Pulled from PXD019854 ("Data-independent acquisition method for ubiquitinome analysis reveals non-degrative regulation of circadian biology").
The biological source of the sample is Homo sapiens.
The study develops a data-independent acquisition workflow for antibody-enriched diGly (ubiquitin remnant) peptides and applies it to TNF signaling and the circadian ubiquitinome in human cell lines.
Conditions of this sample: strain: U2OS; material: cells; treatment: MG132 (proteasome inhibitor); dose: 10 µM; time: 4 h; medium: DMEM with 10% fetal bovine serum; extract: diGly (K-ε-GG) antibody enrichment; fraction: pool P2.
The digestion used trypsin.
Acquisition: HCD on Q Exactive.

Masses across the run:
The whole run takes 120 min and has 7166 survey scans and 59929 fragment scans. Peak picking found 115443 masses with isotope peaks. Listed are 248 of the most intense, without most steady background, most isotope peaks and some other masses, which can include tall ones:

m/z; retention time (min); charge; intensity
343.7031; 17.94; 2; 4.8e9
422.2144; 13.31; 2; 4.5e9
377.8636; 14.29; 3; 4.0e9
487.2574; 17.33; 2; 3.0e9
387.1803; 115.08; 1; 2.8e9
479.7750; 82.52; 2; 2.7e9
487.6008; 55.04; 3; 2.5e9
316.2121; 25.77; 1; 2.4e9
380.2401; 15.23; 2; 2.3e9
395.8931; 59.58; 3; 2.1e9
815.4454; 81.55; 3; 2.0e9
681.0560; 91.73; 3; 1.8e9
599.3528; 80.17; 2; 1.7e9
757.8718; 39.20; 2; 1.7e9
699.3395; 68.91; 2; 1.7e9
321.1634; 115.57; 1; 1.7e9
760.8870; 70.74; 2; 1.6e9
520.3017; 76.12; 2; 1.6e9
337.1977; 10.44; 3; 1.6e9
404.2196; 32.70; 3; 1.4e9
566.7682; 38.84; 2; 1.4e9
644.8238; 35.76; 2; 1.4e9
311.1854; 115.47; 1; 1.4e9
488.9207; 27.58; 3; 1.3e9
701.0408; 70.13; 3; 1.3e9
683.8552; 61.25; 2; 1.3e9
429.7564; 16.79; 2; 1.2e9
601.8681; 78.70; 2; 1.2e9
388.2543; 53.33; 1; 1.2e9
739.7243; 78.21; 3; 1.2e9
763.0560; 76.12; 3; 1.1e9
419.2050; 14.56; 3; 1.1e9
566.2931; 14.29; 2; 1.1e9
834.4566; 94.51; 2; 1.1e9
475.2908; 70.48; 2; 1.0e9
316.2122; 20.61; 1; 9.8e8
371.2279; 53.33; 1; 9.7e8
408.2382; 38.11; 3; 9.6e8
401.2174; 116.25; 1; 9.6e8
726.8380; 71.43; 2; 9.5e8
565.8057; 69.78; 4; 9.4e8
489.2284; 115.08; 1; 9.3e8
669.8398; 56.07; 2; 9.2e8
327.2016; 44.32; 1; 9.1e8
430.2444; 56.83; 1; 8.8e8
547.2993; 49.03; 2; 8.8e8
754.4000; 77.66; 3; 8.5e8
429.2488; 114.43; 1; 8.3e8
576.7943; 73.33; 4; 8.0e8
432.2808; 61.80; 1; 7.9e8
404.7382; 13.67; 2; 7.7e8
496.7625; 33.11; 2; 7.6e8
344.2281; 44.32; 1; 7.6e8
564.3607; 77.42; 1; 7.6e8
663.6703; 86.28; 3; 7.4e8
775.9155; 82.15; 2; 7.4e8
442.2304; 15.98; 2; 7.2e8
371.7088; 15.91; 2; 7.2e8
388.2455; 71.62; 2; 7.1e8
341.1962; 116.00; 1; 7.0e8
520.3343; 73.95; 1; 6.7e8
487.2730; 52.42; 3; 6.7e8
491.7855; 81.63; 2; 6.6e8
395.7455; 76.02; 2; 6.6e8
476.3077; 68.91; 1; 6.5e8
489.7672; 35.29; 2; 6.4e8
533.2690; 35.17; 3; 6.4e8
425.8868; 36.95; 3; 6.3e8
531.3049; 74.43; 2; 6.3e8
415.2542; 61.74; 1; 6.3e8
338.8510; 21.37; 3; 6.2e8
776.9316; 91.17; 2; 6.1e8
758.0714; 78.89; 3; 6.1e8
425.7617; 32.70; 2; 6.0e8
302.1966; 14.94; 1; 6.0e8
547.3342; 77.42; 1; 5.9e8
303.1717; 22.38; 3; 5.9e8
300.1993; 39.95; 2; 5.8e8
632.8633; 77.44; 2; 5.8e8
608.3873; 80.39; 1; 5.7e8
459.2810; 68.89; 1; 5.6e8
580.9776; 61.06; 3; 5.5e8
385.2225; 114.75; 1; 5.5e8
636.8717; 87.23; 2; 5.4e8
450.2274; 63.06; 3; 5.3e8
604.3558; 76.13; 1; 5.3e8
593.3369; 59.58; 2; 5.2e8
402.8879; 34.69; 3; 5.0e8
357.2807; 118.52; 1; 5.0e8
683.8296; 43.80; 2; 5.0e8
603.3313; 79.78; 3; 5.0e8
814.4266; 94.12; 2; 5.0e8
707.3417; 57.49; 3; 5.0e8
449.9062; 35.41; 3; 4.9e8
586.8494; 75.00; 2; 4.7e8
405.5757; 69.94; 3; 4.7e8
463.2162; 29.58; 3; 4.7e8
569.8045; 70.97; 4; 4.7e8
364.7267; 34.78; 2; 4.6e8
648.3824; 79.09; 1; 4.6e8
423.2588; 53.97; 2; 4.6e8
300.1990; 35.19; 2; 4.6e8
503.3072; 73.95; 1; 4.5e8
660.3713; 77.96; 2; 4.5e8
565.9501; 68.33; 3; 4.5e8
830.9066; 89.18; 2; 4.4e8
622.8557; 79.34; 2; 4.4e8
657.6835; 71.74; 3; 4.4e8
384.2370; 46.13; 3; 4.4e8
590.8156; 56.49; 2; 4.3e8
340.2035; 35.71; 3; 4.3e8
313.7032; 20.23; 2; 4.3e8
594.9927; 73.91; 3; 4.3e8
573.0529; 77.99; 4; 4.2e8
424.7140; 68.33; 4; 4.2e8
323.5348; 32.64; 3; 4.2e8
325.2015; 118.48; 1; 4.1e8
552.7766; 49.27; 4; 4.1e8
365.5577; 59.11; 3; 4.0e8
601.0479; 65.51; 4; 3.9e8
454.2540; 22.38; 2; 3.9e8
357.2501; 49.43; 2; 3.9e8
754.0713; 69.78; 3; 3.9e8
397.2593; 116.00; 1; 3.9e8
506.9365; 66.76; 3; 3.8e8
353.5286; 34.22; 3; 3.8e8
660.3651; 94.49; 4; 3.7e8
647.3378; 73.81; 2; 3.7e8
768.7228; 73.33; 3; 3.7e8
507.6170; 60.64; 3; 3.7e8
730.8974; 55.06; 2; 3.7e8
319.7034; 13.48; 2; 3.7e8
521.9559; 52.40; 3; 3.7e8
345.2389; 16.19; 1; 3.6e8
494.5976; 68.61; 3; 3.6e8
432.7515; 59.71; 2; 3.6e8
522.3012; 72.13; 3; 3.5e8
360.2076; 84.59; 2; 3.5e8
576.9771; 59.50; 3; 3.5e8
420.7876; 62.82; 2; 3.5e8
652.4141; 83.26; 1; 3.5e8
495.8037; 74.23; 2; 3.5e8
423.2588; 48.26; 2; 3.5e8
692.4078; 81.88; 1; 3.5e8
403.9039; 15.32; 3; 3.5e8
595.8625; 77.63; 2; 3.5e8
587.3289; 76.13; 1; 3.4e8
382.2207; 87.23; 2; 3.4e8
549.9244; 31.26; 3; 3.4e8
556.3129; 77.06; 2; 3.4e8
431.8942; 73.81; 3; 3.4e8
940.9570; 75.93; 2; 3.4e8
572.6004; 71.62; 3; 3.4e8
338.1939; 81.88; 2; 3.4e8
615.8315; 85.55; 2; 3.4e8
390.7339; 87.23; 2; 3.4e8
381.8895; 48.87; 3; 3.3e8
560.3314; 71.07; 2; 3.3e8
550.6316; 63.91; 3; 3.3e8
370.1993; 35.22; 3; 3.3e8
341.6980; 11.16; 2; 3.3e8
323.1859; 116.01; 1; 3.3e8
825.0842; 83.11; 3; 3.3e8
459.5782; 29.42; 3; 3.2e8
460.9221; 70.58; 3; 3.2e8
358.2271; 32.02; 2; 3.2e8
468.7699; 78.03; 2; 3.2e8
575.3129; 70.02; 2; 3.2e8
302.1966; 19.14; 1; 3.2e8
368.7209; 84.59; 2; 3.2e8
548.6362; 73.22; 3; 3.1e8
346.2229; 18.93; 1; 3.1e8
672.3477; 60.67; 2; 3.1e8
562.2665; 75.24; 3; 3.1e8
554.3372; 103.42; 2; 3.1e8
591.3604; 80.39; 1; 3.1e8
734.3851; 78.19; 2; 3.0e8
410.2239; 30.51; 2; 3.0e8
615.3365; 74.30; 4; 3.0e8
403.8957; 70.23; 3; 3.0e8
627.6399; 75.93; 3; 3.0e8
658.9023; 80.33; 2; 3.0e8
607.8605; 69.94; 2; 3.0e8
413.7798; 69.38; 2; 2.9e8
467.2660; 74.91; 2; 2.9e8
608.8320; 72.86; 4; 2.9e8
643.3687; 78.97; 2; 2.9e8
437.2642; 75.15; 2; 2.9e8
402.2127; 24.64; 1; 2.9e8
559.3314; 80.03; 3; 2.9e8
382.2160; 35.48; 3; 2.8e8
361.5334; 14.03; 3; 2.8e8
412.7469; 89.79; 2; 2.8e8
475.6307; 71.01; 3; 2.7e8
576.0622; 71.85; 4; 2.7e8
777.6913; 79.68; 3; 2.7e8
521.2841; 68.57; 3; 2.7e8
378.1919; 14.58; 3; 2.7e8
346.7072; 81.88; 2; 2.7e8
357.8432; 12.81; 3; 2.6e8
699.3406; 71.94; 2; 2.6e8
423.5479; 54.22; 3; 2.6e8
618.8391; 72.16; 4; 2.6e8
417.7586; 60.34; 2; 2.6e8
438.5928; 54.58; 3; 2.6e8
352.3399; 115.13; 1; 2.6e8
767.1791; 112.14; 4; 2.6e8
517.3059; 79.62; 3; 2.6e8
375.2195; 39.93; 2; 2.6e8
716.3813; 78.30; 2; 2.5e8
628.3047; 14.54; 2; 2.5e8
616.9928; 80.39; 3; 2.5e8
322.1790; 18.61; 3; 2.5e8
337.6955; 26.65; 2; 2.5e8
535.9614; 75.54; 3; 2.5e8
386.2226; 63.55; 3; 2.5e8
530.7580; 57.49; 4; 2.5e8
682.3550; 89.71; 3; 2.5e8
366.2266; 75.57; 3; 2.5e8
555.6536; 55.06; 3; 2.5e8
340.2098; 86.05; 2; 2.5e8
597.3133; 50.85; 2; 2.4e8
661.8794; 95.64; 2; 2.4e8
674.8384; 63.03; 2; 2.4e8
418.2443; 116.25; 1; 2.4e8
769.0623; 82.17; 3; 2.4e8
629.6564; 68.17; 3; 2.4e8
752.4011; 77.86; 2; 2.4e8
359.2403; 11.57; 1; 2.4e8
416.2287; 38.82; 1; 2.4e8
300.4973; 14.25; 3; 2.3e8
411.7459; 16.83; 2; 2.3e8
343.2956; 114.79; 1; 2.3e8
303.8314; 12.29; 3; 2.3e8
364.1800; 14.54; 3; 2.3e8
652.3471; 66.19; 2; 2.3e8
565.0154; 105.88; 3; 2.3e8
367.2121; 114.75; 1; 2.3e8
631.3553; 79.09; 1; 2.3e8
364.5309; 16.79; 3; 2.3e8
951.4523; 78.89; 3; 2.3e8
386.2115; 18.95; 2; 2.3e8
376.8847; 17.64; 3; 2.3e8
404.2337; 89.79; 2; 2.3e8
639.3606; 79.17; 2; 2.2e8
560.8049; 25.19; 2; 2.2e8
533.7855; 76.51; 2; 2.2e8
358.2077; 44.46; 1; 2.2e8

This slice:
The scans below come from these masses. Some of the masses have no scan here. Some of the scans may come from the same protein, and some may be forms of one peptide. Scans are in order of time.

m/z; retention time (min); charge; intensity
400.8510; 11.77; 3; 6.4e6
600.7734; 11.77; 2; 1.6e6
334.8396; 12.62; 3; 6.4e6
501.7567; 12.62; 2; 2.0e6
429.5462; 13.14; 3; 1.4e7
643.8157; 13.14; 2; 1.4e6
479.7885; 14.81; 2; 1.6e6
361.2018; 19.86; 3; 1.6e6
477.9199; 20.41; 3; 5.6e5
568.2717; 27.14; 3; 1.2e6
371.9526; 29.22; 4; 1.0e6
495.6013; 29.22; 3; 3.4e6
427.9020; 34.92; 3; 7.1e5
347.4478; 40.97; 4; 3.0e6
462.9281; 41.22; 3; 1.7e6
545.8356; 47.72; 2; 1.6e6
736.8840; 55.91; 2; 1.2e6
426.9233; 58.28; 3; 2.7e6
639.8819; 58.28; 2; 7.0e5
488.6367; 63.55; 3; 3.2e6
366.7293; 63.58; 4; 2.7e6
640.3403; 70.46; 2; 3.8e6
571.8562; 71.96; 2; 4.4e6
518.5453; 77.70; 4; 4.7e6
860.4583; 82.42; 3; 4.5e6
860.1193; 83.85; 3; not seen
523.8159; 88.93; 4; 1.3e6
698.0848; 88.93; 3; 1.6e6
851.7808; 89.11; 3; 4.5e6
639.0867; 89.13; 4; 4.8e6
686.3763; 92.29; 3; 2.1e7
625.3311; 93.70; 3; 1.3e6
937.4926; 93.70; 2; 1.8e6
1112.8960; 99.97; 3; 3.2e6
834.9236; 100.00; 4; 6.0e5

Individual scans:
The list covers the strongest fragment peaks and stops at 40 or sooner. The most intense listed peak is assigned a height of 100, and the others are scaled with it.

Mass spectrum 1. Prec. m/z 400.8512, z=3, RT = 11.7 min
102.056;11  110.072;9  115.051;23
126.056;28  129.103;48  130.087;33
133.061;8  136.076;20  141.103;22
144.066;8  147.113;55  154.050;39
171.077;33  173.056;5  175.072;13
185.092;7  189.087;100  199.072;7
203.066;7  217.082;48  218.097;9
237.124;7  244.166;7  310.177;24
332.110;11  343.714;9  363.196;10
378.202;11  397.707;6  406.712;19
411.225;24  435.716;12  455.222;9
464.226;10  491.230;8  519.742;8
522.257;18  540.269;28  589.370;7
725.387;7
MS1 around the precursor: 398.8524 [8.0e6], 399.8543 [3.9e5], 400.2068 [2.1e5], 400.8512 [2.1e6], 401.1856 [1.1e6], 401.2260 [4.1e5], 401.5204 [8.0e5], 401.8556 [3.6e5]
Peak annotations:
y1+ 147.11
y2+ 310.18
y3+ 411.23
y4+ 540.27
b2+ 217.08
b3+ 332.11
y1-H2O+ 129.10
y1-NH3+ 130.09
y4-H2O+ 522.26
b2-H2O+ 199.07
a2+ 189.09
internal DS-CO 175.07
internal DS 203.07
imm(E) 102.06
imm(Y) 136.08
Leading candidate: SEDSK[+114.0429]ETYK, confident, 99%
From: Class E basic helix-loop-helix protein 40 (BHLHE40, O14503)

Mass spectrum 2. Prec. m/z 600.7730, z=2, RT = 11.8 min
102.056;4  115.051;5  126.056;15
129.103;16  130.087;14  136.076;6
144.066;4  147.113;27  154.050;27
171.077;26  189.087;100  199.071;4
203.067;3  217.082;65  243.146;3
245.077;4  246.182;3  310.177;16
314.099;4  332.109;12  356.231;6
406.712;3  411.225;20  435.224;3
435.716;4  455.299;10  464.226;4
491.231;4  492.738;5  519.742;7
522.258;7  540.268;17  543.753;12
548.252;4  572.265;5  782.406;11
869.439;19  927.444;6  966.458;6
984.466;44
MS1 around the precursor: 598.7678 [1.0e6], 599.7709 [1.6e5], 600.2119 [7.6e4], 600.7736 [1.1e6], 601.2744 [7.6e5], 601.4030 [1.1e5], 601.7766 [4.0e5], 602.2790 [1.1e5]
Same neutral mass as scan 1, in a different charge state and at about the same time. Shared peaks include that scan's b2+, b3+, y1+, y2+, y3+ and y4+.
Peak annotations:
y1+ 147.11
y2+ 310.18
y3+ 411.23
y4+ 540.27
y5+ 782.41
y6+ 869.44
y6++ 435.22
y7+ 984.47
y7++ 492.74
b2+ 217.08
b3+ 332.11
y1-H2O+ 129.10
y1-NH3+ 130.09
y4-H2O+ 522.26
y7-H2O+ 966.46
y8-H2O++ 548.25
b2-H2O+ 199.07
b3-H2O+ 314.10
a2+ 189.09
internal DS 203.07
internal ED 245.08
imm(E) 102.06
imm(Y) 136.08
Leading candidate: SEDSK[+114.0429]ETYK, confident, 99%
From: Class E basic helix-loop-helix protein 40 (BHLHE40, O14503)

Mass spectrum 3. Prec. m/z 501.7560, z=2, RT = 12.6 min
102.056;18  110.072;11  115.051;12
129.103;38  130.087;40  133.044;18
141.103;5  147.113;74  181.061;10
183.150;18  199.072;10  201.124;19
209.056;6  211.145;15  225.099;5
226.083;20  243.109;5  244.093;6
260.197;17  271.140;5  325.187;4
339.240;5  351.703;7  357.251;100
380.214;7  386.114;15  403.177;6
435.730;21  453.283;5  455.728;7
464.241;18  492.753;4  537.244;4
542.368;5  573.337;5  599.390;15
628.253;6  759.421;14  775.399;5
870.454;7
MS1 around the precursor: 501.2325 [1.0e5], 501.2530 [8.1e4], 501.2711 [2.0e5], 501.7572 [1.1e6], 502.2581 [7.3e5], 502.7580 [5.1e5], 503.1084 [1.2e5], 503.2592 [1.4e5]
Peak annotations:
y1+ 147.11
y2+ 260.20
y3+ 357.25
y4+ 599.39
y5+ 759.42
y5++ 380.21
b2+ 244.09
y1-H2O+ 129.10
y1-NH3+ 130.09
y3-H2O+ 339.24
b2-H2O+ 226.08
b3-H2O+ 386.11
b4-H2O+ 628.25
a1+ 102.06
precursor-H2O++ 492.75
internal PL-CO 183.15
internal PL 211.15
internal C[+57.0215]K[+114.0429] 403.18
internal K[+114.0429]PL 453.28
imm(C(cam)) 133.04
Leading candidate: ENC[+57.0215]K[+114.0429]PLK, confident, 99%
From: Dual specificity protein kinase CLK3 (CLK3, P49761)

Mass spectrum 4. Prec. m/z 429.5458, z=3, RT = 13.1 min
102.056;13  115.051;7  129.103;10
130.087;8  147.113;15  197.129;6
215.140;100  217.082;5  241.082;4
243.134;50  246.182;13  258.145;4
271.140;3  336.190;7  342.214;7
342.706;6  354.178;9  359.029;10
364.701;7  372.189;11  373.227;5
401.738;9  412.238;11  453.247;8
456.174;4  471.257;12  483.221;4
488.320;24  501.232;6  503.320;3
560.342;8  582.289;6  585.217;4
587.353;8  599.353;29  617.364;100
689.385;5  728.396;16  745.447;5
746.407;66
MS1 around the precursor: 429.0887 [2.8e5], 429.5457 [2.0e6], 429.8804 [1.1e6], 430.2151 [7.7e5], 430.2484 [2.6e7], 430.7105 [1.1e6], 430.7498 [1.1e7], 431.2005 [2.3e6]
Peak annotations:
y1+ 147.11
y4+ 587.35
y5++ 342.71
y1-H2O+ 129.10
y1-NH3+ 130.09
b2-NH3+ 241.08
b4-H2O+ 456.17
b5-H2O+ 585.22
imm(E) 102.06
Leading candidate: QESEEPPTK[+114.0429]K, probable, 90%
From: Class E basic helix-loop-helix protein 40 (BHLHE40, O14503)

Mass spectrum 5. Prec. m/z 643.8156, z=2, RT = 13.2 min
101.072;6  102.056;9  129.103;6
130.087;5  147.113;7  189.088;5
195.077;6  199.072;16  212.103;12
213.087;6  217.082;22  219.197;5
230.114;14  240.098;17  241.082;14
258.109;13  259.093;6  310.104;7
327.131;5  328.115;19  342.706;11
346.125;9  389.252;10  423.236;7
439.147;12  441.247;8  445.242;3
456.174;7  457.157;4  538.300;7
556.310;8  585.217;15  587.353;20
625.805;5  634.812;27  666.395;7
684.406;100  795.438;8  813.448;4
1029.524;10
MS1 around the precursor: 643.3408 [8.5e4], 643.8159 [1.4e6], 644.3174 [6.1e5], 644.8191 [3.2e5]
Same neutral mass as scan 4, at another charge and at about the same time. Shared peaks include scan 4's y1+, y4+ and y5++.
Peak annotations:
y1+ 147.11
y2+ 389.25
y4+ 587.35
y5+ 684.41
y5++ 342.71
y6+ 813.45
y8+ 1029.52
b2+ 258.11
y1-H2O+ 129.10
y1-NH3+ 130.09
y5-H2O+ 666.40
y6-H2O+ 795.44
b2-H2O+ 240.10
b2-NH3+ 241.08
b3-H2O+ 327.13
b3-NH3+ 328.12
b4-H2O+ 456.17
b4-NH3+ 457.16
b5-H2O+ 585.22
a1+ 101.07
a2+ 230.11
precursor-H2O++ 634.81
internal ES-CO 189.09
internal ES-H2O 199.07
internal ES 217.08
internal EE 259.09
internal ESE 346.13
internal PTK[+114.0429]-H2O 423.24
internal PTK[+114.0429] 441.25
internal PPTK[+114.0429] 538.30
imm(E) 102.06
Leading candidate: QESEEPPTK[+114.0429]K, confident, 99%
From: Class E basic helix-loop-helix protein 40 (BHLHE40, O14503)

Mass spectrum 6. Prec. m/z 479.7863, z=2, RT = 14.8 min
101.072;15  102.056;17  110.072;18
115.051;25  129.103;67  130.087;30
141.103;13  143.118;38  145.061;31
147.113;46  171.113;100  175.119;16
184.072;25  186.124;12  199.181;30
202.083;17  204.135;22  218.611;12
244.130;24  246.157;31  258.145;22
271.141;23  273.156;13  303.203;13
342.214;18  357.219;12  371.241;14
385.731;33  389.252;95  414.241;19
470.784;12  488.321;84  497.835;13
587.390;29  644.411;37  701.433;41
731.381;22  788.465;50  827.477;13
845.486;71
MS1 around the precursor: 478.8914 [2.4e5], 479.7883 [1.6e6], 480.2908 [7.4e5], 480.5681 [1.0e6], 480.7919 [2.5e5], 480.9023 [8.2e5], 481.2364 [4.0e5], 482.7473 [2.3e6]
Peak annotations:
y1+ 147.11
y2+ 389.25
y3+ 488.32
y4+ 587.39
y5+ 644.41
y6+ 701.43
y7+ 788.47
y8+ 845.49
b2+ 171.11
b3+ 258.15
y1-H2O+ 129.10
y1-NH3+ 130.09
y2-H2O+ 371.24
y7-H2O++ 385.73
y8-H2O+ 827.48
y8-H2O++ 414.24
a2+ 143.12
precursor-H2O++ 470.78
internal GG 115.05
internal GS 145.06
internal GSG-H2O 184.07
internal GSG 202.08
internal VK[+114.0429] 342.21
Leading candidate: LGSGGVVK[+114.0429]K, confident, 99%
From: Deubiquitinating protein VCPIP1 (VCPIP1, Q96JH7)

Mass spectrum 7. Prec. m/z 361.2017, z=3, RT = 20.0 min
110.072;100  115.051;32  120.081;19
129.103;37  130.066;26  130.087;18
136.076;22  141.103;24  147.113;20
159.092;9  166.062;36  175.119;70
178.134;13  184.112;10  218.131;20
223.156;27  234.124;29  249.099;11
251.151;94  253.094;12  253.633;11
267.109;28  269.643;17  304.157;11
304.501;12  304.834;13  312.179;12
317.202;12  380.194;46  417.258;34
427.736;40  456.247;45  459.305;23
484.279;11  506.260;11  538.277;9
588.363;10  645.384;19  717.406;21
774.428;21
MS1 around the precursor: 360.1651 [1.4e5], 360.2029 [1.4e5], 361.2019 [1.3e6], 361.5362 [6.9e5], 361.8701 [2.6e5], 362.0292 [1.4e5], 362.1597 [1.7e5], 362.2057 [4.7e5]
Peak annotations:
y1+ 175.12
y2+ 417.26
b2+ 251.15
b3+ 380.19
a2+ 223.16
imm(H) 110.07
imm(W) 159.09
Leading candidate: LHEWVK[+114.0429]R, unlikely, 35% / anything else, likely, 65%
From: Constitutive coactivator of PPAR-gamma-like protein 1 (FAM120A, Q9NZB2), if the peptide is right

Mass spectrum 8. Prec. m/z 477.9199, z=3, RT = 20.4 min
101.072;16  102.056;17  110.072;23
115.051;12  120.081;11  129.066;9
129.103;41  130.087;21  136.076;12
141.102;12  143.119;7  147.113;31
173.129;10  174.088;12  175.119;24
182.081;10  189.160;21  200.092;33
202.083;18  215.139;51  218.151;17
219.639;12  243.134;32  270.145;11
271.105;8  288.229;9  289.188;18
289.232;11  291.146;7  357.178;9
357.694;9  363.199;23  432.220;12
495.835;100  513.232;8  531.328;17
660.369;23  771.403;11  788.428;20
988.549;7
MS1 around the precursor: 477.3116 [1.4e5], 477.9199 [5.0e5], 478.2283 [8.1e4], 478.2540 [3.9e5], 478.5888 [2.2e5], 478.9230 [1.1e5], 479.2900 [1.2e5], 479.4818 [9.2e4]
Peak annotations:
y1+ 147.11
y2+ 218.15
y3+ 289.19
y4+ 531.33
y5+ 660.37
y6+ 788.43
y8+ 988.55
b2+ 243.13
b3+ 357.18
y1-H2O+ 129.10
y1-NH3+ 130.09
y6-NH3+ 771.40
b5-H2O+ 513.23
a2+ 215.14
imm(Q) 101.07
imm(E) 102.06
Leading candidate: LENSSLQEK[+114.0429]AAK, confident, 99%
From: Hyaluronan mediated motility receptor (HMMR, O75330)

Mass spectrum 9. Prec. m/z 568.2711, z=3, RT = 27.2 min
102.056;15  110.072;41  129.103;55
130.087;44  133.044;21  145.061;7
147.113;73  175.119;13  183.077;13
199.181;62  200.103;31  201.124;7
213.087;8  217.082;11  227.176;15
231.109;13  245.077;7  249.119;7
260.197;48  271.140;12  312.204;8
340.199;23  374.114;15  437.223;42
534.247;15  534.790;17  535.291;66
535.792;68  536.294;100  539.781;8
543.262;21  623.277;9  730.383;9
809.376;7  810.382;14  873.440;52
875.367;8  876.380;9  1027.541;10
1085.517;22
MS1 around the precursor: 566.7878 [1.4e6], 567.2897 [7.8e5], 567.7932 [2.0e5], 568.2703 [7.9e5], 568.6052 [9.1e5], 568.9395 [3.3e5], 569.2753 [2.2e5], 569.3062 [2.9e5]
Peak annotations:
y1+ 175.12
y4+ 534.25
y6+ 873.44
y6++ 437.22
y8+ 1085.52
y8++ 543.26
y9++ 623.28
b2+ 227.18
a2+ 199.18
imm(C(cam)) 133.04
Leading candidate: ILSGSC[+57.0215]PDPK[+114.0429]C[+57.0215]QAR, probable, 90%
From: Deubiquitinating protein VCPIP1 (VCPIP1, Q96JH7)

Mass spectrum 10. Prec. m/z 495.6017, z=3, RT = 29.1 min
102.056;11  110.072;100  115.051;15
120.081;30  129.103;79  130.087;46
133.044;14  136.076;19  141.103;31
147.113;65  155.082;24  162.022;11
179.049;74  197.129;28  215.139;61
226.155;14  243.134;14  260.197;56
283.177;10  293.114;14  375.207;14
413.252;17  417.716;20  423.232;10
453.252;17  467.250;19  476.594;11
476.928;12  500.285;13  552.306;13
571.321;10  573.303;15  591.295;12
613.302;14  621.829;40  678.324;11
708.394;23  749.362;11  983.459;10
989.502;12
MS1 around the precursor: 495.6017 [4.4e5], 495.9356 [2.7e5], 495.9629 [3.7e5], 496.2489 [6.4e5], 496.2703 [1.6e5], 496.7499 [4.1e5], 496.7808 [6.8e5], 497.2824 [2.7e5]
Peak annotations:
y1+ 147.11
y2+ 260.20
y4+ 552.31
y6+ 708.39
y7++ 423.23
y9+ 989.50
y11++ 573.30
y12++ 621.83
b8++ 417.72
b9++ 467.25
b11++ 613.30
y1-H2O+ 129.10
y1-NH3+ 130.09
internal PG 155.08
internal EL-CO 215.14
internal EL 243.13
internal YE 293.11
imm(E) 102.06
imm(H) 110.07
imm(Y) 136.08
Leading candidate: K[+114.0429]PGVSGHGVYELK, confident, 99%
From: E3 ubiquitin-protein ligase UBR1 (UBR1, Q8IWV7)

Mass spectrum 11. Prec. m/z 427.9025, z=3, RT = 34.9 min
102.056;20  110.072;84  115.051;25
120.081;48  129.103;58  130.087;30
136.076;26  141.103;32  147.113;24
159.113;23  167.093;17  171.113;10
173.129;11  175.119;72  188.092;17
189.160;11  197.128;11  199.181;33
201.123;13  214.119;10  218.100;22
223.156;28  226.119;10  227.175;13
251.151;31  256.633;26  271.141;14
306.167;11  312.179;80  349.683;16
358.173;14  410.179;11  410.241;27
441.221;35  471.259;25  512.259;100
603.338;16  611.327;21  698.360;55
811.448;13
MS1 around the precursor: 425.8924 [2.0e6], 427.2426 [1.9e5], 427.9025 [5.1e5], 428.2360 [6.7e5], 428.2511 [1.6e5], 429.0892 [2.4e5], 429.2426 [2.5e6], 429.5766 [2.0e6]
Peak annotations:
y1+ 175.12
y2+ 312.18
y3+ 441.22
y4+ 512.26
y4++ 256.63
y5+ 611.33
y5++ 306.17
y6+ 698.36
y6++ 349.68
y7+ 811.45
b2+ 358.17
b3+ 471.26
internal VA 171.11
internal LS-CO 173.13
internal LL-CO 199.18
internal LS 201.12
internal LL 227.18
imm(E) 102.06
imm(H) 110.07
Leading candidate: DK[+114.0429]LLSVAEHR, confident, 99%
From: Malignant fibrous histiocytoma-amplified sequence 1 (MFHAS1, Q9Y4C4)

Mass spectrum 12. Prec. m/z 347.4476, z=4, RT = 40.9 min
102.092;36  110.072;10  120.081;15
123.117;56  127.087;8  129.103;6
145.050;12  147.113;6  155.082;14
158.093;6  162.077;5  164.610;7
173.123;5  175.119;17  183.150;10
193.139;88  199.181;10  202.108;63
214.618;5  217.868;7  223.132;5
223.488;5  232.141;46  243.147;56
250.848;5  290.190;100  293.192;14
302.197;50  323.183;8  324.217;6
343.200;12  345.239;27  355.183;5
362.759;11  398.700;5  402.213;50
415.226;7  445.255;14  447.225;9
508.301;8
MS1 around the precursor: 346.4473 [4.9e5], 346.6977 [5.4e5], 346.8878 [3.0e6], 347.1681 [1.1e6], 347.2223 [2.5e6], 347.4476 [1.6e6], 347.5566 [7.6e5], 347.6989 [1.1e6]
Peak annotations:
y1+ 175.12
y5++ 355.18
y6++ 398.70
y7++ 447.23
y1-NH3+ 158.09
y4-CH4SO+ 508.30
y5-CH4SO++ 323.18
y7-CH4SO++ 415.23
a2+ 199.18
imm(H) 110.07
Leading candidate: ILGPIPSHM[+15.9949]IHR, probable, 90%
From: Dual specificity protein kinase CLK3 (CLK3, P49761)

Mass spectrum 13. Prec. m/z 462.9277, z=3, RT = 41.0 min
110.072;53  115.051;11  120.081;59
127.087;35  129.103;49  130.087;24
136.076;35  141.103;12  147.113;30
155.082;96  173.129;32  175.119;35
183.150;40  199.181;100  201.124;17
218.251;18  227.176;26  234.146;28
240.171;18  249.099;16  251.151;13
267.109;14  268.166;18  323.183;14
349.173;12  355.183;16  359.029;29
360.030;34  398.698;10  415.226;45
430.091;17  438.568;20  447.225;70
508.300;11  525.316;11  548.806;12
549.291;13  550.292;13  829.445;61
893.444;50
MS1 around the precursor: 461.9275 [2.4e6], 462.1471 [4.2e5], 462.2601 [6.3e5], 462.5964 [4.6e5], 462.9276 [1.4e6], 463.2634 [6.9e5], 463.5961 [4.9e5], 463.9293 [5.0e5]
The same neutral mass as scan 12, in a different charge state and at about the same time. The peaks in common include that scan's y1+, y5++, y6++ and y7++.
Peak annotations:
y1+ 175.12
y5++ 355.18
y6++ 398.70
y7+ 893.44
y7++ 447.23
b2+ 227.18
y4-CH4SO+ 508.30
y5-CH4SO++ 323.18
y7-CH4SO+ 829.45
y7-CH4SO++ 415.23
a2+ 199.18
internal LGP 268.17
imm(H) 110.07
Leading candidate: ILGPIPSHM[+15.9949]IHR, probable, 90%
From: Dual specificity protein kinase CLK3 (CLK3, P49761)

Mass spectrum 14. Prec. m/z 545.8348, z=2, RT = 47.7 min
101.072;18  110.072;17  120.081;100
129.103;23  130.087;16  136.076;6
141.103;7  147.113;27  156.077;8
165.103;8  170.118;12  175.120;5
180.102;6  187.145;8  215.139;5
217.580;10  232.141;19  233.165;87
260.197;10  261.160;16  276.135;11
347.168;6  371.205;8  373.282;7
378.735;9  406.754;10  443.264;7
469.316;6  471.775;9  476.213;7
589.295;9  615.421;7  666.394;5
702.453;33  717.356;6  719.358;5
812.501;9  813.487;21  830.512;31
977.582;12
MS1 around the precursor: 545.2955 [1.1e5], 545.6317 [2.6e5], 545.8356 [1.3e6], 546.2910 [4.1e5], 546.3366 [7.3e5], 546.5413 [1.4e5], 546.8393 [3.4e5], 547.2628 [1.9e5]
Peak annotations:
y1+ 147.11
y2+ 260.20
y3+ 373.28
y4+ 615.42
y5+ 702.45
y6+ 830.51
y7+ 977.58
b2+ 261.16
y1-H2O+ 129.10
y1-NH3+ 130.09
y6-H2O+ 812.50
y6-NH3+ 813.49
y6-H2O++ 406.75
b3-H2O+ 371.21
a2+ 233.17
internal FQ 276.14
internal SK[+114.0429]L 443.26
internal K[+114.0429]LL 469.32
imm(Q) 101.07
imm(F) 120.08
Leading candidate: LFQSK[+114.0429]LLK, possible, 50% / LFQSK[+114.0429]LIK, possible, 50%
Leucine and isoleucine cannot be told apart here.
From: Constitutive coactivator of PPAR-gamma-like protein 1 (FAM120A, Q9NZB2) (or a close relative)

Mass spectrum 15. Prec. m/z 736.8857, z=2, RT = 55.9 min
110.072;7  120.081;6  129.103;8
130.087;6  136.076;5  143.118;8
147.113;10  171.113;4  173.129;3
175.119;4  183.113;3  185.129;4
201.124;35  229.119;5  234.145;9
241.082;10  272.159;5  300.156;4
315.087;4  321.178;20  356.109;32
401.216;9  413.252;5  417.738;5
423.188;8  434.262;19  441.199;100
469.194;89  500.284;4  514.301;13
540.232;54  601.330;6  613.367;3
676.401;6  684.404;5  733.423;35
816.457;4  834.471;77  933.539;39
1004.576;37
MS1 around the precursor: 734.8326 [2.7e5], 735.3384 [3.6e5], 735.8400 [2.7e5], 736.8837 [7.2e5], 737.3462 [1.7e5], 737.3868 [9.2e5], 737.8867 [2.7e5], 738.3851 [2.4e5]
Peak annotations:
y1+ 147.11
y2+ 234.15
y3+ 321.18
y4+ 434.26
y5+ 676.40
y6+ 733.42
y7+ 834.47
y7++ 417.74
y8+ 933.54
y9+ 1004.58
b2+ 241.08
b3+ 356.11
b4+ 469.19
b5+ 540.23
y1-H2O+ 129.10
y1-NH3+ 130.09
y7-H2O+ 816.46
a4+ 441.20
internal AV-CO 143.12
internal AV 171.11
internal VT-CO 173.13
internal VT-H2O 183.11
internal IA 185.13
internal VT 201.12
internal DI 229.12
internal AVT 272.16
internal DIA 300.16
internal TGK[+114.0429] 401.22
internal GK[+114.0429]L 413.25
internal VTGK[+114.0429] 500.28
internal TGK[+114.0429]L 514.30
Leading candidate: [-17.0265]-QEDIAVTGK[+114.0429]LSSK, confident, 99%
From: Deubiquitinating protein VCPIP1 (VCPIP1, Q96JH7)

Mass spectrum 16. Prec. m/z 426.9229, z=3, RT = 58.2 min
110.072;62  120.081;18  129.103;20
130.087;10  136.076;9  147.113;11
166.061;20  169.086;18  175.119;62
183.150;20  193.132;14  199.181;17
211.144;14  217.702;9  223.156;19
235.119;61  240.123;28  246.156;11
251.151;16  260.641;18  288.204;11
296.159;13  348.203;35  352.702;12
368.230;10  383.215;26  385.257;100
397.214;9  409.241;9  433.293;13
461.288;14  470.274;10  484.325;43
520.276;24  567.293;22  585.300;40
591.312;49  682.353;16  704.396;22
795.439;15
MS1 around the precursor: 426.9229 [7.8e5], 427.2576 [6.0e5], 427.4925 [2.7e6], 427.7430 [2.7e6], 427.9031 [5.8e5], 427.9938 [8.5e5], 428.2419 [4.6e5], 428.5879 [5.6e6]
Peak annotations:
y1+ 175.12
y2+ 288.20
y3+ 385.26
y3++ 193.13
y4+ 484.33
b4+ 470.27
b5+ 585.30
b6+ 682.35
b7+ 795.44
y3-NH3+ 368.23
b5-H2O+ 567.29
Leading candidate: K[+114.0429]AGVDPLVPLR, confident, 99%
From: N-acetyl-D-glucosamine kinase (NAGK, Q9UJ70)
Likely co-fragmented peptide: LPHIIGGSDLIAHHAR/4 at m/z 427.49, with b2+ 211.14, y2+ 246.16, b3+ 348.20, y3+ 383.22, b4+ 461.29, y4+ 520.28, y5+ 591.31, y6+ 704.40

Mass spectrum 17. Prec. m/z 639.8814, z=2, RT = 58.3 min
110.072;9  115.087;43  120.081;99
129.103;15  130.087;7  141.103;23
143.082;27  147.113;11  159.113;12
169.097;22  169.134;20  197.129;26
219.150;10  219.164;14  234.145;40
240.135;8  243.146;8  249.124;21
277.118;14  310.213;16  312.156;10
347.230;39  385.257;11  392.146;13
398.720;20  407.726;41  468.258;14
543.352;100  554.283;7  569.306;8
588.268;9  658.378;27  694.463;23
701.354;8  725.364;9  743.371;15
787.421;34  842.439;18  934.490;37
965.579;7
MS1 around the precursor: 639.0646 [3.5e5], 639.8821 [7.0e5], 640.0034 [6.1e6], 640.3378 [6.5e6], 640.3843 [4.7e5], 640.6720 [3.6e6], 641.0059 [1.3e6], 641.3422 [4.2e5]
Peak annotations:
y3+ 385.26
y6+ 694.46
y9+ 965.58
Leading candidate: K[+114.0429]AGVDPLVPLR, probable, 90%
From: N-acetyl-D-glucosamine kinase (NAGK, Q9UJ70)

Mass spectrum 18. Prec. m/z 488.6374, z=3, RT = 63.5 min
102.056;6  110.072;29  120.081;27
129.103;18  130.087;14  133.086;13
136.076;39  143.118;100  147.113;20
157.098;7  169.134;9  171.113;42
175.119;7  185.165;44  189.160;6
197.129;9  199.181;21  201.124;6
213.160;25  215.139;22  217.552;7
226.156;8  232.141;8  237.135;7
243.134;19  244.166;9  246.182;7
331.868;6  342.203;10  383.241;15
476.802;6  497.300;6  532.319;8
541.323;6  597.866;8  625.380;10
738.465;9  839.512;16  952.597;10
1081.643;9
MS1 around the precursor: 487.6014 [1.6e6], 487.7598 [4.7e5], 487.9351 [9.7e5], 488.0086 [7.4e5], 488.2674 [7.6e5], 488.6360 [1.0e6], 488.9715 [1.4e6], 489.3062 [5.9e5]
Peak annotations:
y1+ 147.11
y2+ 246.18
y3+ 383.24
y5+ 738.47
y7+ 952.60
y7++ 476.80
y8++ 541.32
y9++ 597.87
b2+ 171.11
y1-H2O+ 129.10
y1-NH3+ 130.09
a2+ 143.12
internal VL-CO 185.17
internal LT-H2O 197.13
internal VL 213.16
internal LT 215.14
internal HV 237.14
internal LE 243.13
internal VLE 342.20
imm(E) 102.06
imm(H) 110.07
Leading candidate: AVVLELTLK[+114.0429]HVK, confident, 99%
From: Class E basic helix-loop-helix protein 40 (BHLHE40, O14503)

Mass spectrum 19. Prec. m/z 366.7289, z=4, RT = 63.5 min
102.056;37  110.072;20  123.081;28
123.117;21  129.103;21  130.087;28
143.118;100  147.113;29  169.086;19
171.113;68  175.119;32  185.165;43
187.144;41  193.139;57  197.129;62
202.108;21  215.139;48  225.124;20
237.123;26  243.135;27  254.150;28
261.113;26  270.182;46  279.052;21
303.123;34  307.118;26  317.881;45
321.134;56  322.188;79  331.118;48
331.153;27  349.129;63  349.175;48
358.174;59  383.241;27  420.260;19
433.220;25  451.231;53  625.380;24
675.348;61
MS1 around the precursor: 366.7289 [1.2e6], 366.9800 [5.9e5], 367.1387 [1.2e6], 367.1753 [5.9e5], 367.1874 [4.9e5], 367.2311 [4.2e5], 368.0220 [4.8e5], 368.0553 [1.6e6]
The same neutral mass as scan 18, in a different charge state and at about the same time. Recurring here: that scan's b2+, y1+ and y3+.
Peak annotations:
y1+ 147.11
y3+ 383.24
y6++ 420.26
b2+ 171.11
b3+ 270.18
y1-H2O+ 129.10
y1-NH3+ 130.09
a2+ 143.12
imm(E) 102.06
imm(H) 110.07
Leading candidate: AVVLELTLK[+114.0429]HVK, probable, 90%
From: Class E basic helix-loop-helix protein 40 (BHLHE40, O14503)

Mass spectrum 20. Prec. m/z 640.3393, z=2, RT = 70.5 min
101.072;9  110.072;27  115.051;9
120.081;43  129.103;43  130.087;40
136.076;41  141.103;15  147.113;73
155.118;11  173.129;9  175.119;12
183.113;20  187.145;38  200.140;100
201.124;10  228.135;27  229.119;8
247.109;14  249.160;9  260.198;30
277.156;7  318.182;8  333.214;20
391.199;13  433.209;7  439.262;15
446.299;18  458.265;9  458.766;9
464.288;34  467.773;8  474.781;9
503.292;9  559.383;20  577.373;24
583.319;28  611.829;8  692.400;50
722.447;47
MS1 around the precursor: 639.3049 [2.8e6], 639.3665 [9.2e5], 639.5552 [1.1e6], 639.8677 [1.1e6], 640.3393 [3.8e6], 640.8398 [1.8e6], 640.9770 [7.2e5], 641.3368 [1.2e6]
Peak annotations:
y1+ 147.11
y2+ 260.20
y4+ 464.29
y5+ 577.37
y6+ 692.40
y7++ 467.77
y8++ 503.29
y1-H2O+ 129.10
y1-NH3+ 130.09
y7-H2O++ 458.77
a2+ 247.11
internal DI-CO 201.12
internal DI 229.12
internal IGF 318.18
internal DIGF 433.21
imm(Q) 101.07
imm(F) 120.08
imm(Y) 136.08
Leading candidate: [-17.0265]-QYAK[+114.0429]DIGFIK, confident, 99%
From: Small ribosomal subunit protein uS14 (RPS29, P62273)

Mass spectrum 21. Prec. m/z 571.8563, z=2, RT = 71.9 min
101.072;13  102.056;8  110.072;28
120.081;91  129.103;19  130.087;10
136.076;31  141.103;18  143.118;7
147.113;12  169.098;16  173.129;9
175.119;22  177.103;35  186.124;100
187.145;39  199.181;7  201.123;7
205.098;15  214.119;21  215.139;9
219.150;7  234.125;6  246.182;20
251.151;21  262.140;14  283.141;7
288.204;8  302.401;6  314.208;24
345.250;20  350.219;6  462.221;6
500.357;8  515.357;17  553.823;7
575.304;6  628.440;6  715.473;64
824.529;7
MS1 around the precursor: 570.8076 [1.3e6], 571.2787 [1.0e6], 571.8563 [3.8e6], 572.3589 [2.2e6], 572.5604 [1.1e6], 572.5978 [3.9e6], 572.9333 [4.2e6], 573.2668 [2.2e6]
Peak annotations: nothing assigned
Leading candidate: no confident match

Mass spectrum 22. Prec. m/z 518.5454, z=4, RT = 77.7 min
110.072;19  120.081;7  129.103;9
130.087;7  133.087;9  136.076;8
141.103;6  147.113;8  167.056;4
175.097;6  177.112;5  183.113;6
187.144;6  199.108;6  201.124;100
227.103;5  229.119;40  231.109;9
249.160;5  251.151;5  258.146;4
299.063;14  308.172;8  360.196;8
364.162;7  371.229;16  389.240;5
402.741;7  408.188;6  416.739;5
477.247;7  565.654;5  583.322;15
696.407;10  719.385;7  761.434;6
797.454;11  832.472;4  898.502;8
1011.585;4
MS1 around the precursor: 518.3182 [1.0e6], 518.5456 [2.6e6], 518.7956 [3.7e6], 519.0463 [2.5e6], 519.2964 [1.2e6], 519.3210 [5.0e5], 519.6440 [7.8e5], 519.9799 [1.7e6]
Peak annotations:
y1+ 147.11
y3+ 389.24
y5+ 583.32
y6+ 696.41
y7+ 797.45
y8+ 898.50
y9+ 1011.59
b2+ 229.12
y1-H2O+ 129.10
y1-NH3+ 130.09
y2-H2O+ 258.15
y3-H2O+ 371.23
a2+ 201.12
internal PE-CO 199.11
internal PE 227.10
internal HL 251.15
internal LGH 308.17
internal PEH 364.16
internal LPEH 477.25
internal PEHLK[+114.0429] 719.39
internal PEHLK[+114.0429]L 832.47
imm(H) 110.07
Leading candidate: DLLPEHLK[+114.0429]LTTLGHLEK, confident, 99%
From: Class E basic helix-loop-helix protein 40 (BHLHE40, O14503) (or a close relative)

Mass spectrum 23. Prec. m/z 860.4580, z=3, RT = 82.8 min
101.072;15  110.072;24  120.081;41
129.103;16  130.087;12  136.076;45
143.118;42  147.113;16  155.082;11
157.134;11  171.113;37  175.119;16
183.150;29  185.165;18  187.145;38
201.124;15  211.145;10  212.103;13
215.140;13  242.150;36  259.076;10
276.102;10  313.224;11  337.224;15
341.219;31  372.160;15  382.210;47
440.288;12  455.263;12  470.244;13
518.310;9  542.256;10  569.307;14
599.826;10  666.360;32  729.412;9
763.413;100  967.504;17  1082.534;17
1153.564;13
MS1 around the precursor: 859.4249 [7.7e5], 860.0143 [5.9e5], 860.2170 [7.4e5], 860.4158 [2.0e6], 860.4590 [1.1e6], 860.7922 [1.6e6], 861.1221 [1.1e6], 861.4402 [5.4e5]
Peak annotations:
y1+ 147.11
y5+ 455.26
y7+ 569.31
y8+ 666.36
y9+ 763.41
y9++ 382.21
y11+ 967.50
y12+ 1082.53
y13+ 1153.56
b2+ 276.10
y1-H2O+ 129.10
y1-NH3+ 130.09
b2-CH4SO+ 212.10
b2-NH3+ 259.08
b3-NH3+ 372.16
b4-H2O+ 470.24
b12-H2O++ 599.83
a1+ 101.07
internal GL-CO 143.12
internal GP 155.08
internal GL 171.11
internal PI-CO 183.15
internal PI 211.15
internal GLLG 341.22
internal PHGLL 518.31
imm(H) 110.07
imm(F) 120.08
Leading candidate: QM[+15.9949]LVPHGLLGPGPIAN[+0.9840]GFPPGGPGGPK, probable, 90%
From: Serine/threonine-protein phosphatase 1 regulatory subunit 10 (PPP1R10, Q96QC0)

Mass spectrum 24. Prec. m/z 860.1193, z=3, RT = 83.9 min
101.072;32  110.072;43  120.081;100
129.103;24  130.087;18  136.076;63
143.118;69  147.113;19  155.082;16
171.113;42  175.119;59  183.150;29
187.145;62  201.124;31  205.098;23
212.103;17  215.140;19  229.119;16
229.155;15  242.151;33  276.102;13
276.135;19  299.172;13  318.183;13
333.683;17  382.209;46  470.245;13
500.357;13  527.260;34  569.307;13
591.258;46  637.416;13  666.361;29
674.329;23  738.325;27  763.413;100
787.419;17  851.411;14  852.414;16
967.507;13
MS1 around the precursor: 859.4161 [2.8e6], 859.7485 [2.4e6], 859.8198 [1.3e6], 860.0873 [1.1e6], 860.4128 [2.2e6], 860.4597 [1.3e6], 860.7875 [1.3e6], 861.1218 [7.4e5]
Against scan 23, this peptide measures about 1.02 Da lighter. Recurring here: scan 23's b2+, y1+, y7+, y8+, y9+, y9++ and y11+.
Peak annotations:
y1+ 147.11
y7+ 569.31
y8+ 666.36
y8++ 333.68
y9+ 763.41
y9++ 382.21
y11+ 967.51
y18++ 787.42
b2+ 276.10
y1-H2O+ 129.10
y1-NH3+ 130.09
b2-CH4SO+ 212.10
b4-H2O+ 470.25
a1+ 101.07
internal IAN 299.17
imm(H) 110.07
imm(F) 120.08
Leading candidate: QM[+15.9949]LVPHGLLGPGPIANGFPPGGPGGPK, probable, 90%
From: Serine/threonine-protein phosphatase 1 regulatory subunit 10 (PPP1R10, Q96QC0)

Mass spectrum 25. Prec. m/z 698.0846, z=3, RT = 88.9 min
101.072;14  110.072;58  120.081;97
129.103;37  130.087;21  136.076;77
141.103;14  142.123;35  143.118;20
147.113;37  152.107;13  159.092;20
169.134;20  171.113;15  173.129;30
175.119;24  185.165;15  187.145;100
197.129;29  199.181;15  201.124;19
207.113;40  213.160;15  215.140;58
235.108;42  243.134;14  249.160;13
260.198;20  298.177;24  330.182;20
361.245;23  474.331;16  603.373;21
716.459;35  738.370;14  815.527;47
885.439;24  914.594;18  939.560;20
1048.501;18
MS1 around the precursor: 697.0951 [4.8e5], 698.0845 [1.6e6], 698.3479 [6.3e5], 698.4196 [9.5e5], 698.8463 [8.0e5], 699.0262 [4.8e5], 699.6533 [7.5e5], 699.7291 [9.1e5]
Peak annotations:
y1+ 147.11
y2+ 260.20
y3+ 361.25
y4+ 474.33
y5+ 603.37
y6+ 716.46
y7+ 815.53
y8+ 914.59
y16++ 939.56
b2+ 215.14
y1-H2O+ 129.10
y1-NH3+ 130.09
b2-H2O+ 197.13
b3-H2O+ 298.18
a2+ 187.15
internal LG-CO 143.12
internal LG 171.11
internal VL-CO 185.17
internal VL 213.16
internal LE 243.13
imm(H) 110.07
Leading candidate: LTTLGHLEK[+114.0429]AVVLELTLK, confident, 99%
From: Class E basic helix-loop-helix protein 40 (BHLHE40, O14503) (or a close relative)

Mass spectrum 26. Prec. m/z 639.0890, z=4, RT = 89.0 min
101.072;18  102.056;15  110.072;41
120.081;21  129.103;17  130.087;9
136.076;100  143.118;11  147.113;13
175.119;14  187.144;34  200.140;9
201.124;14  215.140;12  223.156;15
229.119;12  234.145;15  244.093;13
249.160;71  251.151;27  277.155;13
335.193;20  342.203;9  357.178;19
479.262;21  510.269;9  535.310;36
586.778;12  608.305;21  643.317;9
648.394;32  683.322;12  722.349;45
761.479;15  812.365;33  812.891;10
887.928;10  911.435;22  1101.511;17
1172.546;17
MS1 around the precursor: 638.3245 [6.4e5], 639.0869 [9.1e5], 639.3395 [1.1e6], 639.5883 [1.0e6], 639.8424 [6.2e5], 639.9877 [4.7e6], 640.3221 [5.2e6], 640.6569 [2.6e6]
Peak annotations:
y1+ 147.11
y2+ 234.15
y3+ 335.19
y5+ 535.31
y6+ 648.39
y7+ 761.48
b2+ 251.15
b4+ 479.26
b5+ 608.31
b6+ 722.35
y1-H2O+ 129.10
y1-NH3+ 130.09
b16-H2O++ 887.93
a2+ 223.16
internal LDL 342.20
internal LEN 357.18
imm(E) 102.06
imm(H) 110.07
Leading candidate: HLDLENITTGHLAM[+15.9949]ETLLSLTSK, probable, 90%
From: Wings apart-like protein homolog (WAPL, Q7Z5K2)

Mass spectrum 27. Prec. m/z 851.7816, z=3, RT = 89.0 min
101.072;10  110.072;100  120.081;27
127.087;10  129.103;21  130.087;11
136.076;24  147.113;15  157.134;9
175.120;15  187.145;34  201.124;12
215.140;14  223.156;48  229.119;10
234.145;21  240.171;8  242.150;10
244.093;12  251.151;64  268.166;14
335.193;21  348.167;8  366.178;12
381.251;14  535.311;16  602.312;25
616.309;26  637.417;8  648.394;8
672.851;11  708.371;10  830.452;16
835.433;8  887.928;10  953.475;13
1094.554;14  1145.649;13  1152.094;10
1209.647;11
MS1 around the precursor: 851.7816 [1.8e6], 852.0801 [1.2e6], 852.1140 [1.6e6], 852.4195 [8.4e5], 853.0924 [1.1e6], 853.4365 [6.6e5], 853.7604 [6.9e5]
Same neutral mass as scan 26, at another charge and at about the same time. Recurring here: scan 26's b2+, y1+, y2+, y3+, y5+ and y6+.
Peak annotations:
y1+ 147.11
y2+ 234.15
y3+ 335.19
y5+ 535.31
y6+ 648.39
y11+ 1209.65
y21++ 1152.09
b2+ 251.15
b3+ 366.18
b7+ 835.43
b10+ 1094.55
b11++ 616.31
b12++ 672.85
b13++ 708.37
b17++ 953.48
y1-H2O+ 129.10
y1-NH3+ 130.09
y11-CH4SO+ 1145.65
b3-H2O+ 348.17
b16-H2O++ 887.93
a2+ 223.16
precursor-CH4SO+++ 830.45
internal IT-CO 187.15
internal LS 201.12
internal IT 215.14
internal LD 229.12
internal EN 244.09
imm(H) 110.07
Leading candidate: HLDLENITTGHLAM[+15.9949]ETLLSLTSK, confident, 99%
From: Wings apart-like protein homolog (WAPL, Q7Z5K2)

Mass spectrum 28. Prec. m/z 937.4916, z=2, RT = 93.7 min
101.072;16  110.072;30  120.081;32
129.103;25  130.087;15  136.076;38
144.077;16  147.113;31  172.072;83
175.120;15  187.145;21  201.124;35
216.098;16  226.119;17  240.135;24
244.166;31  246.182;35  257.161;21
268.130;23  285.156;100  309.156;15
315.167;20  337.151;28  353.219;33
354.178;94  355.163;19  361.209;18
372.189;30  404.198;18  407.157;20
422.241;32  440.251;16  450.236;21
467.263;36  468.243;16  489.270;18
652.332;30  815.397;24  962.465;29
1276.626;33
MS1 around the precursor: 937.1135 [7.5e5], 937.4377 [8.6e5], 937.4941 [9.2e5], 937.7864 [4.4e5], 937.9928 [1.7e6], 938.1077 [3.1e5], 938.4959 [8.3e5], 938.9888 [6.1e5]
Peak annotations:
y1+ 147.11
y2+ 246.18
y3+ 361.21
y4+ 489.27
y5+ 652.33
y6+ 815.40
y7+ 962.47
y10+ 1276.63
b2+ 172.07
b3+ 285.16
b4+ 372.19
y1-H2O+ 129.10
y1-NH3+ 130.09
b3-NH3+ 268.13
b4-H2O+ 354.18
b4-NH3+ 355.16
b5-H2O+ 467.26
b5-NH3+ 468.24
a2+ 144.08
a3+ 257.16
internal LS 201.12
internal SQ 216.10
internal SQV 315.17
internal YQD 407.16
imm(Q) 101.07
imm(F) 120.08
imm(Y) 136.08
Leading candidate: NGLSLISQVFYYQDVK, confident, 99%
From: E3 ubiquitin-protein ligase UBR1 (UBR1, Q8IWV7)

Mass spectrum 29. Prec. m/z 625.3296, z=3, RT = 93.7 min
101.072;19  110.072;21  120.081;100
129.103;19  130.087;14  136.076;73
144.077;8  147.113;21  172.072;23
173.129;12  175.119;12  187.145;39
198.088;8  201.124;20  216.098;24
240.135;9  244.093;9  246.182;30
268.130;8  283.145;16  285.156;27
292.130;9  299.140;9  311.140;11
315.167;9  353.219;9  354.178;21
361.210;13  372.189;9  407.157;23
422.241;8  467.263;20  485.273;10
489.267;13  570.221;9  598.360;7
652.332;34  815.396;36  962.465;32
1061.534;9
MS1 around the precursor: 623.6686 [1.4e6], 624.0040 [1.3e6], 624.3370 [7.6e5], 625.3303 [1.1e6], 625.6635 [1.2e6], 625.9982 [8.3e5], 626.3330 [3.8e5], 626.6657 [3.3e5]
Same neutral mass as scan 28, at another charge and at about the same time. The peaks in common include scan 28's b4+, y1+, y2+, y3+, y4+, y5+, y6+ and y7+.
Peak annotations:
y1+ 147.11
y2+ 246.18
y3+ 361.21
y4+ 489.27
y5+ 652.33
y6+ 815.40
y7+ 962.47
y8+ 1061.53
b2+ 172.07
b3+ 285.16
b4+ 372.19
b5+ 485.27
b6+ 598.36
y1-H2O+ 129.10
y1-NH3+ 130.09
b3-NH3+ 268.13
b4-H2O+ 354.18
b5-H2O+ 467.26
a2+ 144.08
internal LS-CO 173.13
internal SQ-H2O 198.09
internal LS 201.12
internal SQ 216.10
internal QD 244.09
internal FY-CO 283.15
internal YQ 292.13
internal FY 311.14
internal SQV 315.17
internal YQD 407.16
internal YYQD 570.22
imm(Q) 101.07
imm(F) 120.08
imm(Y) 136.08
Leading candidate: NGLSLISQVFYYQDVK, confident, 99%
From: E3 ubiquitin-protein ligase UBR1 (UBR1, Q8IWV7)

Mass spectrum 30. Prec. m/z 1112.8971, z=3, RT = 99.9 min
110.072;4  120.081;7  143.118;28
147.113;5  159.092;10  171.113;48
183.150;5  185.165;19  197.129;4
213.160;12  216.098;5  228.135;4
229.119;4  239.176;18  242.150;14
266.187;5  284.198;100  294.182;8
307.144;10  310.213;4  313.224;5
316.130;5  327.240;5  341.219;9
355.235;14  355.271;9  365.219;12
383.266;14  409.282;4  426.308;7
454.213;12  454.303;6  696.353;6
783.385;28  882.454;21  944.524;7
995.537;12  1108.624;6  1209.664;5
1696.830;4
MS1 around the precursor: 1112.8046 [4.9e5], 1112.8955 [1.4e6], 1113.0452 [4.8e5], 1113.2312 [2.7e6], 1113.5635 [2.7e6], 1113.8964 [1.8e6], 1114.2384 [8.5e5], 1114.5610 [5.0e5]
Peak annotations:
y1+ 147.11
y2+ 307.14
y3+ 454.21
y4+ 696.35
y5+ 783.39
y6+ 882.45
y7+ 995.54
y8+ 1108.62
y9+ 1209.66
y13+ 1696.83
b2+ 171.11
b3+ 284.20
b4+ 383.27
b5+ 454.30
b3-H2O+ 266.19
a2+ 143.12
a4+ 355.27
a5+ 426.31
internal LV-CO 185.17
internal LV 213.16
internal SGA 216.10
internal GAV 228.14
internal VE 229.12
internal WE 316.13
imm(F) 120.08
imm(W) 159.09
Leading candidate: GILVASDSGAVELWELDENETLIVSK[+114.0429]FC[+57.0215]K, confident, 99%
From: Methylosome protein WDR77 (WDR77, Q9BQA1)

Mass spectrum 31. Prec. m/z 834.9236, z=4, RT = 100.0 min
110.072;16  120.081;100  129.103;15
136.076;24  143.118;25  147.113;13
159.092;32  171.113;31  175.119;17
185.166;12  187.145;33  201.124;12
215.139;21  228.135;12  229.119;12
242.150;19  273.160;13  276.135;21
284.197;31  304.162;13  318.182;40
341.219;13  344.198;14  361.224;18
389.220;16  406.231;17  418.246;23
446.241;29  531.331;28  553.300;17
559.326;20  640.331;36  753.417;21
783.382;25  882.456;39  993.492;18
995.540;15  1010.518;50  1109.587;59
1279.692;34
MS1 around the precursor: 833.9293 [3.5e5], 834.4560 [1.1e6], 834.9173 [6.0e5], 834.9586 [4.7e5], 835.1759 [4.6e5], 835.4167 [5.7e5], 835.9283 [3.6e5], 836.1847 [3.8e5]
Same neutral mass as scan 30, in a different charge state and at about the same time. Shared peaks include that scan's b2+, b3+, y1+, y5+, y6+ and y7+.
Peak annotations:
y1+ 147.11
y5+ 783.38
y6+ 882.46
y7+ 995.54
b2+ 171.11
b3+ 284.20
y1-H2O+ 129.10
a2+ 143.12
internal GAV 228.14
imm(F) 120.08
imm(W) 159.09
Leading candidate: GILVASDSGAVELWELDENETLIVSK[+114.0429]FC[+57.0215]K, possible, 55% / GILVASDSGAVELWELDENETLIVSKFC[+57.0215]K[+114.0429], unlikely, 5% / anything else, possible, 40%
Too few site-determining ions to place the modification firmly.
From: Methylosome protein WDR77 (WDR77, Q9BQA1), if the peptide is right
Likely co-fragmented peptide: LGFAGLVQEISFGTTK/2 at m/z 834.45, with b3+ 318.18, b4+ 389.22, y4+ 406.23, b5+ 446.24, y5+ 553.30, b6+ 559.33, y6+ 640.33, y7+ 753.42, y9+ 1010.52, y10+ 1109.59, y12+ 1279.69

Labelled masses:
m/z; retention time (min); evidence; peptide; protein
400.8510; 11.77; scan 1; SEDSK[+114.0429]ETYK; BHLHE40
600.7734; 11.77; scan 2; SEDSK[+114.0429]ETYK; BHLHE40
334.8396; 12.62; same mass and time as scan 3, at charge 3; ENC[+57.0215]K[+114.0429]PLK; CLK3
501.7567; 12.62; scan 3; ENC[+57.0215]K[+114.0429]PLK; CLK3
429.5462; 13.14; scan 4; QESEEPPTK[+114.0429]K; BHLHE40
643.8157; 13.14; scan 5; QESEEPPTK[+114.0429]K; BHLHE40
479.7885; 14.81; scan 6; LGSGGVVK[+114.0429]K; VCPIP1
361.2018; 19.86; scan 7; LHEWVK[+114.0429]R (only a guess); FAM120A, if the peptide is right
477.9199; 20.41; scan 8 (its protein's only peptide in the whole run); LENSSLQEK[+114.0429]AAK; HMMR (rests on one peptide)
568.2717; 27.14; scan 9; ILSGSC[+57.0215]PDPK[+114.0429]C[+57.0215]QAR; VCPIP1
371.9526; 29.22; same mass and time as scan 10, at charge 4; K[+114.0429]PGVSGHGVYELK; UBR1
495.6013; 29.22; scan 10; K[+114.0429]PGVSGHGVYELK; UBR1
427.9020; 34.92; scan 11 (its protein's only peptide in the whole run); DK[+114.0429]LLSVAEHR; MFHAS1 (rests on one peptide)
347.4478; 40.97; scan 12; ILGPIPSHM[+15.9949]IHR; CLK3
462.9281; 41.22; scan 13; ILGPIPSHM[+15.9949]IHR; CLK3
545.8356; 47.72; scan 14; LFQSK[+114.0429]LLK (I or L uncertain); FAM120A (or a close relative)
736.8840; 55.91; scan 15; [-17.0265]-QEDIAVTGK[+114.0429]LSSK; VCPIP1
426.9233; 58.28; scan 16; K[+114.0429]AGVDPLVPLR; NAGK
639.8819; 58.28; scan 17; K[+114.0429]AGVDPLVPLR; NAGK
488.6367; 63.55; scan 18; AVVLELTLK[+114.0429]HVK; BHLHE40
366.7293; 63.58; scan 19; AVVLELTLK[+114.0429]HVK; BHLHE40
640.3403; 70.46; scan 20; [-17.0265]-QYAK[+114.0429]DIGFIK; RPS29
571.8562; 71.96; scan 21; unlabelled; -
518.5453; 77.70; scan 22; DLLPEHLK[+114.0429]LTTLGHLEK; BHLHE40 (or a close relative)
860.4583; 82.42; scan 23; QM[+15.9949]LVPHGLLGPGPIAN[+0.9840]GFPPGGPGGPK; PPP1R10
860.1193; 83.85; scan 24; QM[+15.9949]LVPHGLLGPGPIANGFPPGGPGGPK; PPP1R10
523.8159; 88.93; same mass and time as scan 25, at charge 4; LTTLGHLEK[+114.0429]AVVLELTLK; BHLHE40 (or a close relative)
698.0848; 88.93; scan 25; LTTLGHLEK[+114.0429]AVVLELTLK; BHLHE40 (or a close relative)
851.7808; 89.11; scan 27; HLDLENITTGHLAM[+15.9949]ETLLSLTSK; WAPL
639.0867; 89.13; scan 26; HLDLENITTGHLAM[+15.9949]ETLLSLTSK; WAPL
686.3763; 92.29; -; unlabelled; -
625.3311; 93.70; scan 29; NGLSLISQVFYYQDVK; UBR1
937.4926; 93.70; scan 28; NGLSLISQVFYYQDVK; UBR1
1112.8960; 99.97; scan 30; GILVASDSGAVELWELDENETLIVSK[+114.0429]FC[+57.0215]K; WDR77
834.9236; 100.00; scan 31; GILVASDSGAVELWELDENETLIVSK[+114.0429]FC[+57.0215]K (uncertain); WDR77, if the peptide is right

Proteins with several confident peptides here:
- Scans 1, 2, 4, 5, 18, 19, 22 and 25: 5 peptides of Class E basic helix-loop-helix protein 40 (BHLHE40, O14503). These scans cover residues 46-54, 77-105 and 280-289 of its 412 residues. 2 of the peptides could also come from a close relative.
- Scans 3, 12 and 13: 2 peptides of Dual specificity protein kinase CLK3 (CLK3, P49761). These scans cover residues 389-400 and 426-432 of its 490 residues.
- Scans 6, 9 and 15: 3 peptides of Deubiquitinating protein VCPIP1 (VCPIP1, Q96JH7). These scans cover residues 44-57, 871-883 and 1006-1014 of its 1222 residues.
- Scans 10, 28 and 29: 2 peptides of E3 ubiquitin-protein ligase UBR1 (UBR1, Q8IWV7). These scans cover residues 667-682 and 812-824 of its 1749 residues.